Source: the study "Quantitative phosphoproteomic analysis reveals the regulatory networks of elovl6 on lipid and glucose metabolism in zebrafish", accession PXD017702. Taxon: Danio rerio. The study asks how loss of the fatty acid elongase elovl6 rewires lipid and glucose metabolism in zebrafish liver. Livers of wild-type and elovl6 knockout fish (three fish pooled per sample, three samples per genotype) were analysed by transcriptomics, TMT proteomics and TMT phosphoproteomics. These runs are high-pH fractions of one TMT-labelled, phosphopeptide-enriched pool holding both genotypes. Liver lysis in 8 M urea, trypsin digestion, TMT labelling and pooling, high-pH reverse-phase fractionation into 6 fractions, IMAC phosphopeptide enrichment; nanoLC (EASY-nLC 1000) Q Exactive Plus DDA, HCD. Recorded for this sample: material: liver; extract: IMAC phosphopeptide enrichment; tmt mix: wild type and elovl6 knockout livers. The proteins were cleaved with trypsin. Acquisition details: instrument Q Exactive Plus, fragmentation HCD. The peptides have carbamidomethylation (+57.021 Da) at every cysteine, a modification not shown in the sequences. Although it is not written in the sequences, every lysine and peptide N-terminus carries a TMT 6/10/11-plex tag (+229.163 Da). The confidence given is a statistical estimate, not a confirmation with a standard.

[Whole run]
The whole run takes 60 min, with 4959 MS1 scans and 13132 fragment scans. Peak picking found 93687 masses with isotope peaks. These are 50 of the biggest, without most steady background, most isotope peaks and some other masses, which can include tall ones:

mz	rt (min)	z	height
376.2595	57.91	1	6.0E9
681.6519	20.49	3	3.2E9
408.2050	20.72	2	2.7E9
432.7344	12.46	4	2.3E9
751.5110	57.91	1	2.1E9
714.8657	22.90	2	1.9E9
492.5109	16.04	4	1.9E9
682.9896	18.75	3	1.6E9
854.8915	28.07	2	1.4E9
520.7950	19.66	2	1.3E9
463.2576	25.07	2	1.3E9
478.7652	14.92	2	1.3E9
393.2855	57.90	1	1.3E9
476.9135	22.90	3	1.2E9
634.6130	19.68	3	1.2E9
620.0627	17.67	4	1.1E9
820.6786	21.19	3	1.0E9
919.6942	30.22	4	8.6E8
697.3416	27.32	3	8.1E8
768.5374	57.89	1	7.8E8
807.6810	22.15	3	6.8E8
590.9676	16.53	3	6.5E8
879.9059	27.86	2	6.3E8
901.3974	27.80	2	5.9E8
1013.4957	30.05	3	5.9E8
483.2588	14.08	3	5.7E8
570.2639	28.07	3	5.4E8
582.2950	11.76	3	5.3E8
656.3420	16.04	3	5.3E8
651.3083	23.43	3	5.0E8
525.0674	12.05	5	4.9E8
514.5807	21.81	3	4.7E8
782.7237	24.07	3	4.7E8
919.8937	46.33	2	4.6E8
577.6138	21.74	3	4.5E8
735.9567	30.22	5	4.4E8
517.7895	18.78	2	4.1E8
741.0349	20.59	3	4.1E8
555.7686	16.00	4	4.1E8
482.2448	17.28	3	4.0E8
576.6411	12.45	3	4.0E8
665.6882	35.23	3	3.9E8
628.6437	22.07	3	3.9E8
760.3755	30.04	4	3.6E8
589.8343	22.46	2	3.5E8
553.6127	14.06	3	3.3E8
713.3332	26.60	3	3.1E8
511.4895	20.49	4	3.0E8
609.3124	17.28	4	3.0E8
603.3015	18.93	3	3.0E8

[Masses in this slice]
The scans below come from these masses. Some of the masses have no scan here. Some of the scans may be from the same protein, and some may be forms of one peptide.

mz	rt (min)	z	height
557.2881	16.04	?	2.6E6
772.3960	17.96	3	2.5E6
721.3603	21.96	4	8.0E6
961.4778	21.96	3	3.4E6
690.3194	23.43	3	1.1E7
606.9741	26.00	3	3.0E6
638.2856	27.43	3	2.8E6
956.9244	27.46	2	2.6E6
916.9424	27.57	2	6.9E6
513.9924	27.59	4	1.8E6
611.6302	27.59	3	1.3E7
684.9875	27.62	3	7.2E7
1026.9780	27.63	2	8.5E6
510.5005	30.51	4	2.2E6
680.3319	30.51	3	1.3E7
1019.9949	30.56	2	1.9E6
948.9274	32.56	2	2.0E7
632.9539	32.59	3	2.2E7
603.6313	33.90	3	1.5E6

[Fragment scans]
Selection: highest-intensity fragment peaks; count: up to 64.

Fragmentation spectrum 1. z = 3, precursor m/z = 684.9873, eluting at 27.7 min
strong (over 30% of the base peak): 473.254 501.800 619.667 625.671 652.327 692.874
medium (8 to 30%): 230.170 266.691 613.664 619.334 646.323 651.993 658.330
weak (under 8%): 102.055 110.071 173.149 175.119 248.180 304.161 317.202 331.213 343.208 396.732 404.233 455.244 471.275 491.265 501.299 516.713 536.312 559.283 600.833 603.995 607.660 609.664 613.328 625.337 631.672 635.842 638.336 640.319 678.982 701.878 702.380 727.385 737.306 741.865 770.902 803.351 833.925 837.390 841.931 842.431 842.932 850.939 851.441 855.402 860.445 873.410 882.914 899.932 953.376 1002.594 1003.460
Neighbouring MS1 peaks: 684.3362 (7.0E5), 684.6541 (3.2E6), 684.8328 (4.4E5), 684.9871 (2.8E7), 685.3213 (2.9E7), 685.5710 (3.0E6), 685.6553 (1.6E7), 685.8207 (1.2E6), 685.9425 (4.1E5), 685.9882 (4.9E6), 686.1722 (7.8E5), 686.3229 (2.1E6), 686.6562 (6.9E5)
Putative peptide: SSS(+79.97)PSES(+79.97)PLMEKR
Assignment confidence: 0.98
Protein: Sodium-dependent phosphate transporter 1-B (slc20a1b, Q6PFM1)
Peak annotations:
imm. E 102.055
y1 175.119
tag ion 230.170
y2++ 266.691
b1 317.202
y3++ 331.213
y4++ 396.732
b2 404.233
b3-H3PO4 473.254
y6++ 501.800
y7-H3PO4++ 536.312
y8-H3PO4++ 600.833
precursor-H3PO4+++ 652.327
precursor-H2O+++ 678.982
y10-H3PO4++ 692.874
b5-H2O 737.306
y10++ 741.865
b7-H3PO4 953.376
y6 1002.594

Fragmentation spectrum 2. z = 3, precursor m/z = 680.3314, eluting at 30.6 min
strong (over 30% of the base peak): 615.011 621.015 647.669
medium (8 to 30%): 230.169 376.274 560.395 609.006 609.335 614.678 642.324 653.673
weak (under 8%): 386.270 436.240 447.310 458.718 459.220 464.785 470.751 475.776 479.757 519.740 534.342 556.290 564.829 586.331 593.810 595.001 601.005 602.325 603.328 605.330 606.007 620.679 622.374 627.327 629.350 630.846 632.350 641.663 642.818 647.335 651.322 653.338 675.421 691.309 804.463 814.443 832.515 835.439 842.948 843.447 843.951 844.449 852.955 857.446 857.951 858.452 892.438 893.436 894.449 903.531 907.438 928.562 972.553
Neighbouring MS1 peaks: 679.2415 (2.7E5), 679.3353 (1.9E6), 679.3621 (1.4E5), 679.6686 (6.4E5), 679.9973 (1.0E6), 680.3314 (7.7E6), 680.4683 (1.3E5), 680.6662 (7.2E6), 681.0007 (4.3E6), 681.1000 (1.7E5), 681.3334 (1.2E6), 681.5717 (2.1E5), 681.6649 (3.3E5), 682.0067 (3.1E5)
Putative peptide: RMS(+79.97)ERS(+79.97)VEDLAK
Assignment confidence: 0.99
Protein: Formin-like protein 1 (fmnl1a, A0ACD6B6X1)
Peak annotations:
tag ion 230.169
y1 376.274
b1 386.270
b5-H3PO4++ 436.240
y2 447.310
b6-H3PO4++ 519.740
y3 560.395
y8-H3PO4++ 564.829
b3-H3PO4 586.331
y9-H3PO4++ 629.350
precursor-H3PO4+++ 647.669
y4 675.421
b9-H3PO4++ 691.309
y5 804.463
y6 903.531
y7-H3PO4 972.553

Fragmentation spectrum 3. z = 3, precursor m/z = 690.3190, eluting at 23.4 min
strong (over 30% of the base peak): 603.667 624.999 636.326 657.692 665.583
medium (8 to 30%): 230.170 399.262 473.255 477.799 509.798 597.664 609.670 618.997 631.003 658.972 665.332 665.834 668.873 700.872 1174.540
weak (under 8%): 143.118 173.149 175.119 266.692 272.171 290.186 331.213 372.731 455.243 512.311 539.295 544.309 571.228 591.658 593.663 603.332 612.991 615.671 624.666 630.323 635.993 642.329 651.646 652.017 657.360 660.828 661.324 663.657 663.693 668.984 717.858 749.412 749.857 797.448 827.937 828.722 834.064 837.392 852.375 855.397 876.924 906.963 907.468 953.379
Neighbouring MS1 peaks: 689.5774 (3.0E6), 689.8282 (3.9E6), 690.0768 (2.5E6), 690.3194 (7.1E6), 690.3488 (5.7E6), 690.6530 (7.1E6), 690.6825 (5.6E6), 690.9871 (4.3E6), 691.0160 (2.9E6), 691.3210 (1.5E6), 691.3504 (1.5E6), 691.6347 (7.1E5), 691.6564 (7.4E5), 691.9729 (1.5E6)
Compared with scan 1, the neutral mass is about 16.00 Da heavier. The peaks in common include that scan's y1, y2++ and y3++. Moved by the same mass, divided by the ion's charge: scan 1's y6++ to 509.798, y10++ to 749.857.
Putative peptide: SSS(+79.97)PSES(+79.97)PLM(+15.99)EKR
Assignment confidence: 0.55
Lower-ranked matches: S(+79.97)SSPSES(+79.97)PLM(+15.99)EKR (prob. 0.20); SS(+79.97)SPSES(+79.97)PLM(+15.99)EKR (prob. 0.10)
Too few site-determining ions to place the modification firmly.
Protein: Sodium-dependent phosphate transporter 1-B (slc20a1b, Q6PFM1)
Peak annotations for the first candidate:
y1 175.119
tag ion 230.170
y2++ 266.692
y3++ 331.213
b3-H3PO4 473.255
y6-CH4SO++ 477.799
y6++ 509.798
y7-H3PO4++ 544.309
b3 571.228
precursor-CH4SO+++ 668.984
y10-H3PO4++ 700.872
y10-CH4SO++ 717.858
y10++ 749.857
b7-H3PO4 953.379

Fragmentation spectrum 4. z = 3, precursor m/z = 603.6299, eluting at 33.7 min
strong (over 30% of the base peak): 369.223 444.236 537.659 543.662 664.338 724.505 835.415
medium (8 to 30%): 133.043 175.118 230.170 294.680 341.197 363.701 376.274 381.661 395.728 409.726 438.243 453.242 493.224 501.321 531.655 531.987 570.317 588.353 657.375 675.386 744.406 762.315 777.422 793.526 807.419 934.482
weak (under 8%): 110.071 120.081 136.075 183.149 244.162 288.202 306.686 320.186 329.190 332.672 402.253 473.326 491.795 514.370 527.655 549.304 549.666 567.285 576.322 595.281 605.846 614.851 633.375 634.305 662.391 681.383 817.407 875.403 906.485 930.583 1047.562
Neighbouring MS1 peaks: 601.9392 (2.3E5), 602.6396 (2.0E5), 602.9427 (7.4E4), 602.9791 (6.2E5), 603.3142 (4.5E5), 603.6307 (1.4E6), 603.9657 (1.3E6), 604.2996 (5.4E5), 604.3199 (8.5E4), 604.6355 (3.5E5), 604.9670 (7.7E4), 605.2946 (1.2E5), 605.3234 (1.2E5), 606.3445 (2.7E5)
Putative peptide: ATVSSCVLPES(+79.97)PPR
Assignment confidence: 0.99
Protein: ETS domain-containing protein Elk-4 isoform 1 (elk4, F1R0K1)
Peak annotations:
imm. C(cam) 133.043
y1 175.118
tag ion 230.170
y6-H3PO4++ 332.672
y3 369.223
y6++ 381.661
b2 402.253
y4-H3PO4 438.243
a3 473.326
b3 501.321
y5-H3PO4 567.285
b4 588.353
b5-H2O 657.375
y6-H3PO4 664.338
b5 675.386
y6 762.315
y7-H3PO4 777.422
a6 807.419
b6-H2O 817.407
b6 835.415
y7 875.403
a7 906.485
b7 934.482
b8 1047.562

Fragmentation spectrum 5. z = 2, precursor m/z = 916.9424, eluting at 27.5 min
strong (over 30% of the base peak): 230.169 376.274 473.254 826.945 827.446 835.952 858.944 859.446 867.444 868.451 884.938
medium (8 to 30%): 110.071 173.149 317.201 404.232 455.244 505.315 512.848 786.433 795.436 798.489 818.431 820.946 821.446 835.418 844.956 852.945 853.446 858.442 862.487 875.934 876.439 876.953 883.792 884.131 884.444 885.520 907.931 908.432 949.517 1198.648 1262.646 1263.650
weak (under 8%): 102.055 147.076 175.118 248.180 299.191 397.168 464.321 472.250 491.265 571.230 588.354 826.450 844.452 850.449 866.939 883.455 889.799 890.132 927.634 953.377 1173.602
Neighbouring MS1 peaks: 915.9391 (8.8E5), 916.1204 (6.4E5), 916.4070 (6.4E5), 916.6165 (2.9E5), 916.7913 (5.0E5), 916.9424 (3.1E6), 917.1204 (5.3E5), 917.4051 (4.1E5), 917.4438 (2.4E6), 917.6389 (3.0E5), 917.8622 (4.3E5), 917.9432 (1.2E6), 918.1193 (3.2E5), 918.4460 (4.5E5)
Putative peptide: SSS(+79.97)PSESPLM(+15.99)EK
Assignment confidence: 0.98
Protein: Sodium-dependent phosphate transporter 1-B (slc20a1b, Q6PFM1)
Peak annotations:
imm. E 102.055
tag ion 230.169
b1 317.201
y1 376.274
b2 404.232
b3-H3PO4 473.254
y2 505.315
b3 571.230
y3-CH4SO 588.354
y5-CH4SO 798.489
y5 862.487
precursor-CH4SO++ 884.938
y6-CH4SO 885.520
precursor-H2O++ 907.931
precursor-NH3++ 908.432
y6 949.517
b7-H2O 953.377
y9-CH4SO 1198.648
y9 1262.646
y9 isotope 1263.650

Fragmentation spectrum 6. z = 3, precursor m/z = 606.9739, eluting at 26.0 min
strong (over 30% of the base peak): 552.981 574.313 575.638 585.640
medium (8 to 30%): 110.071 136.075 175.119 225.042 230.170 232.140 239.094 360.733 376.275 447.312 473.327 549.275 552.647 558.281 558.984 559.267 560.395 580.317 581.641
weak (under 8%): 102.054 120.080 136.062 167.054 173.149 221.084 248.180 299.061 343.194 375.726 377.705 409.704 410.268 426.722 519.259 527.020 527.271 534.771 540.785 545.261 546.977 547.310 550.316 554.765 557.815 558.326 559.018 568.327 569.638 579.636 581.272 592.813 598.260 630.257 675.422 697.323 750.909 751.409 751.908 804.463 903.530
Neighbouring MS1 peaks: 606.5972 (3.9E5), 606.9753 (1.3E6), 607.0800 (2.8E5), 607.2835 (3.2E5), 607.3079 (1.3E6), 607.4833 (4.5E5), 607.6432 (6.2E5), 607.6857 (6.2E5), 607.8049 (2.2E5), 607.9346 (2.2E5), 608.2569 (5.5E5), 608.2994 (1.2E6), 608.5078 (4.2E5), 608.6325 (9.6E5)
Relative to scan 2, the neutral mass is about 220.07 Da lighter. Recurring here: that scan's y1, y2, y3, y4, y5 and y6.
Putative peptide: M(+15.99)SERS(+79.97)VEDLAK
Assignment confidence: 0.55
Lower-ranked matches: M(+15.99)S(+79.97)ERSVEDLAK (prob. 0.45)
Too few site-determining ions to place the modification firmly.
Protein: Formin-like protein 1 (fmnl1a, A0ACD6B6X1)
Peak annotations for the first candidate:
imm. E 102.054
tag ion 230.170
y1 376.275
b5-H3PO4++ 409.704
y2 447.312
y3 560.395
precursor-H3PO4+++ 574.313
b8-H3PO4++ 581.272
precursor-CH4SO+++ 585.640
b8++ 630.257
y4 675.422
y5 804.463
y6 903.530

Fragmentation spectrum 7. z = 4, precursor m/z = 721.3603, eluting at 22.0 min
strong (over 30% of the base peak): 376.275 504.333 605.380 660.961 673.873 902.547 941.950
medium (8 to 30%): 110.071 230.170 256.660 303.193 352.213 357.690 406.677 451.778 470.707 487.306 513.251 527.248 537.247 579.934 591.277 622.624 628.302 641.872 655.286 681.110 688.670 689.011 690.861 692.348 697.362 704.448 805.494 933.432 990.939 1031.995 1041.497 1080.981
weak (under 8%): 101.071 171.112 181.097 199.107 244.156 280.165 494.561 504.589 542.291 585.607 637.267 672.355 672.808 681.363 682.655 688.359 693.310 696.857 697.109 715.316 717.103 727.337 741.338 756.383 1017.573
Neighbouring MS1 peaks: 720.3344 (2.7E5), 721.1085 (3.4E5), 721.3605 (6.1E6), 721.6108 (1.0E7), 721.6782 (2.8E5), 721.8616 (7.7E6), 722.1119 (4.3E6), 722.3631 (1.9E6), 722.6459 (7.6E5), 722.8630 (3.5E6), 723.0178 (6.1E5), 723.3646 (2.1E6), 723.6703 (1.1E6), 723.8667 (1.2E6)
Putative peptide: RGS(+79.97)SDQIQYHQQQDPTVTQK
Assignment confidence: 0.85
Lower-ranked matches: RGSS(+79.97)DQIQYHQQQDPTVTQK (prob. 0.15)
Too few site-determining ions to place the modification firmly.
Protein: Protein Shroom3 isoform X1 (shroom3, A0AC58I7X0)
Peak annotations for the first candidate:
imm. Q 101.071
imm. H 110.071
internal PT-CO 171.112
internal PT-H2O 181.097
internal PT 199.107
tag ion 230.170
y2-NH3++ 244.156
b3-H3PO4++ 256.660
y3++ 303.193
b5-H3PO4++ 357.690
y1 376.275
b5++ 406.677
y6++ 451.778
b6++ 470.707
y2-NH3 487.306
b10+++ 494.561
y2 504.333
b7++ 527.248
b11+++ 537.247
b8-H3PO4++ 542.291
b12+++ 579.934
b8++ 591.277
y3 605.380
b13+++ 622.624
b14+++ 660.961
b9++ 672.808
b10-H3PO4++ 692.348
b15+++ 693.310
precursor-H3PO4++++ 696.857
precursor-H3PO4++++ isotope 697.109
precursor-H3PO4++++ 2nd isotope 697.362
y4 704.448
precursor-NH3++++ 717.103
b10++ 741.338
b11-H3PO4++ 756.383
y5 805.494
y6 902.547
b13++ 933.432
b14-H3PO4++ 941.950
b14++ 990.939
y7 1017.573
b16-H2O++ 1080.981

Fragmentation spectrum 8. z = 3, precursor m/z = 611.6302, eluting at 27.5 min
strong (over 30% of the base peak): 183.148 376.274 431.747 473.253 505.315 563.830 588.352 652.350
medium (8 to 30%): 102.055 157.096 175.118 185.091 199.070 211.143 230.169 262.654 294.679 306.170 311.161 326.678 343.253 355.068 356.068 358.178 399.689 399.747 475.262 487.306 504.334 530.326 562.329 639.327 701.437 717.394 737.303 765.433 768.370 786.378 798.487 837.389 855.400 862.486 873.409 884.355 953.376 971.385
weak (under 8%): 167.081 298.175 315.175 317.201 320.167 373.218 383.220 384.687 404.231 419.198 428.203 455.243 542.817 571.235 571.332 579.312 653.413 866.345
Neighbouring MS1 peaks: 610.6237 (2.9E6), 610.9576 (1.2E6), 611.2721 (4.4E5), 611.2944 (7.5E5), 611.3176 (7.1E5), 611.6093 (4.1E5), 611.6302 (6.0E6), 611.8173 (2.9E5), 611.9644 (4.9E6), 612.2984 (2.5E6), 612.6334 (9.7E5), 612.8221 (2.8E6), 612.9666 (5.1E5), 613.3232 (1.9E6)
The same neutral mass as scan 5, at another charge and at about the same time. Shared peaks include that scan's b1, b2, b3, y1, y2 and y5.
Putative peptide: SSS(+79.97)PSESPLM(+15.99)EK
Assignment confidence: 0.95
Protein: Sodium-dependent phosphate transporter 1-B (slc20a1b, Q6PFM1)
Peak annotations:
imm. E 102.055
internal PS-CO 157.096
internal PS-H2O 167.081
internal PL-CO 183.148
internal PS 185.091
internal PL 211.143
tag ion 230.169
y3-CH4SO++ 294.679
internal SPL 298.175
b1 317.201
y3++ 326.678
internal PLM(+15.99) 358.178
y1 376.274
y4++ 383.220
y5-CH4SO++ 399.747
b2 404.231
y5++ 431.747
b3-H3PO4 473.253
y6++ 475.262
y2-H2O 487.306
y2 505.315
b3 571.235
y3-CH4SO 588.352
y3 652.350
y4-CH4SO 701.437
b5-H2O 737.303
y4 765.433
b6-H3PO4 786.378
y5-CH4SO 798.487
y5 862.486
b6-H2O 866.345
b7-H3PO4 873.409
b6 884.355
b7-H2O 953.376
b7 971.385

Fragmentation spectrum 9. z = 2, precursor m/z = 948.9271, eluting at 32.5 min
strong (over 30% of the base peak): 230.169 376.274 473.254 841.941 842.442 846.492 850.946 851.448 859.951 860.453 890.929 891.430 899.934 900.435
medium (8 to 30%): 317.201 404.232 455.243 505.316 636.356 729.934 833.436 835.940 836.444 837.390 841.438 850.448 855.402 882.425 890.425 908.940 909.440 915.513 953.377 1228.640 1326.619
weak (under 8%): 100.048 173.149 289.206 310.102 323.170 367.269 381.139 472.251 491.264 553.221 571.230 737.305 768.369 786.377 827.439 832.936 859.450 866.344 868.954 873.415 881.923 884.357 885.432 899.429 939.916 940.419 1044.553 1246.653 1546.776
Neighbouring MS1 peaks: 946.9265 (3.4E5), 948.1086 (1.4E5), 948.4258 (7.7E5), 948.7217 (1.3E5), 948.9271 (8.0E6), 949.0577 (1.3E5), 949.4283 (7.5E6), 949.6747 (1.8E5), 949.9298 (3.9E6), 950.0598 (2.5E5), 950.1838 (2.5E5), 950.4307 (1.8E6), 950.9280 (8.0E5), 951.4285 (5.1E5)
Against scan 5, the neutral mass is about 63.97 Da heavier. Recurring here: scan 5's b1, b2, b3, y1 and y2. Moved by the same mass: that scan's y9 to 1326.619.
Putative peptide: SSS(+79.97)PSES(+79.97)PLMEK
Assignment confidence: 0.98
Protein: Sodium-dependent phosphate transporter 1-B (slc20a1b, Q6PFM1)
Peak annotations:
tag ion 230.169
a1 289.206
b1 317.201
y1 376.274
b2 404.232
b3-H3PO4 473.254
y2 505.316
b3-H2O 553.221
b3 571.230
y3 636.356
b5-H2O 737.305
b6-H3PO4 786.377
y5 846.492
b6-H2O 866.344
b6 884.357
precursor-H3PO4++ 899.934
precursor-H3PO4++ isotope 900.435
y6-H3PO4 915.513
precursor-H2O++ 939.916
precursor-H2O++ isotope 940.419
b7-H3PO4 953.377
y7-H3PO4 1044.553
y9-H3PO4 1228.640
y9 1326.619

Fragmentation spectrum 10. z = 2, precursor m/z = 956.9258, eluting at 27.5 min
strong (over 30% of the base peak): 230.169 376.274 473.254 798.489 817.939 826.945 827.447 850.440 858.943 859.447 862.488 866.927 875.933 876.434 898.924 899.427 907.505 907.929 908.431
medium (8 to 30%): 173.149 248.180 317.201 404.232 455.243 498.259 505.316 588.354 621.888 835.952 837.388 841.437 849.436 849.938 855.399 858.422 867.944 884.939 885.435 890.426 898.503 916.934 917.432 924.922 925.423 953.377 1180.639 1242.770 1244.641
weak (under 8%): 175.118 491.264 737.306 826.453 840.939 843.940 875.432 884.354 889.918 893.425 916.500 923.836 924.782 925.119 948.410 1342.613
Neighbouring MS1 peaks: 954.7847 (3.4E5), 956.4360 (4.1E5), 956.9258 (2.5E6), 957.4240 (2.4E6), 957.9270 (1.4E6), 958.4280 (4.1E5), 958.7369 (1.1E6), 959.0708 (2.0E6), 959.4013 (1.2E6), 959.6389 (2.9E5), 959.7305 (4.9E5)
Against scan 5, this peptide measures about 79.97 Da heavier. Shared peaks include scan 5's b1, b2, y1, y2 and y5. Shifted by that mass: that scan's y9 to 1342.613.
Putative peptide: SSS(+79.97)PSES(+79.97)PLM(+15.99)EK
Assignment confidence: 0.95
Protein: Sodium-dependent phosphate transporter 1-B (slc20a1b, Q6PFM1)
Peak annotations:
tag ion 230.169
b1 317.201
y1 376.274
b2 404.232
b3-H3PO4 473.254
y2 505.316
y3-CH4SO 588.354
b5-H2O 737.306
y5-CH4SO 798.489
y5 862.488
b6 884.354
precursor-H3PO4++ 907.929
precursor-H3PO4++ isotope 908.431
precursor-CH4SO++ 924.922
precursor-CH4SO++ isotope 925.423
precursor-NH3++ 948.410
b7-H3PO4 953.377
y9-H3PO4 1244.641
y9 1342.613

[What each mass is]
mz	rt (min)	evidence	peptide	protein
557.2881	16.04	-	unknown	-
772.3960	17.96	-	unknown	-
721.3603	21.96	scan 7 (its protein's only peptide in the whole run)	RGS(+79.97)SDQIQYHQQQDPTVTQK (site uncertain)	shroom3 (rests on one peptide)
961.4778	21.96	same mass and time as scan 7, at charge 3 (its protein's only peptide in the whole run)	RGS(+79.97)SDQIQYHQQQDPTVTQK (site uncertain)	shroom3 (rests on one peptide)
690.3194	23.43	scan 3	SSS(+79.97)PSES(+79.97)PLM(+15.99)EKR (site uncertain)	slc20a1b
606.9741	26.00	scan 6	M(+15.99)SERS(+79.97)VEDLAK (site uncertain)	fmnl1a
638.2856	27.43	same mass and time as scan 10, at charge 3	SSS(+79.97)PSES(+79.97)PLM(+15.99)EK	slc20a1b
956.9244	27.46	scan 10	SSS(+79.97)PSES(+79.97)PLM(+15.99)EK	slc20a1b
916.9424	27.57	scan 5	SSS(+79.97)PSESPLM(+15.99)EK	slc20a1b
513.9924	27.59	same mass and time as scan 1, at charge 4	SSS(+79.97)PSES(+79.97)PLMEKR	slc20a1b
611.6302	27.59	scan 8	SSS(+79.97)PSESPLM(+15.99)EK	slc20a1b
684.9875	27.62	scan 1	SSS(+79.97)PSES(+79.97)PLMEKR	slc20a1b
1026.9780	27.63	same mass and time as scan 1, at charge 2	SSS(+79.97)PSES(+79.97)PLMEKR	slc20a1b
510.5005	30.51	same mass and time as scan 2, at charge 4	RMS(+79.97)ERS(+79.97)VEDLAK	fmnl1a
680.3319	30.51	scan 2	RMS(+79.97)ERS(+79.97)VEDLAK	fmnl1a
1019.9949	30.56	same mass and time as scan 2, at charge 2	RMS(+79.97)ERS(+79.97)VEDLAK	fmnl1a
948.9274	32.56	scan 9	SSS(+79.97)PSES(+79.97)PLMEK	slc20a1b
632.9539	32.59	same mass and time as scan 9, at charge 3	SSS(+79.97)PSES(+79.97)PLMEK	slc20a1b
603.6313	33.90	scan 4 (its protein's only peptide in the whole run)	ATVSSCVLPES(+79.97)PPR	elk4 (rests on one peptide)

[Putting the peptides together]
- Scans 1, 3, 5, 8, 9 and 10: 2 peptides of Sodium-dependent phosphate transporter 1-B (slc20a1b, Q6PFM1). These scans cover residues 269-281 of its 665 residues.
- Scans 2 and 6: 2 peptides of Formin-like protein 1 (fmnl1a, A0ACD6B6X1). These scans cover residues 182-193 of its 1085 residues.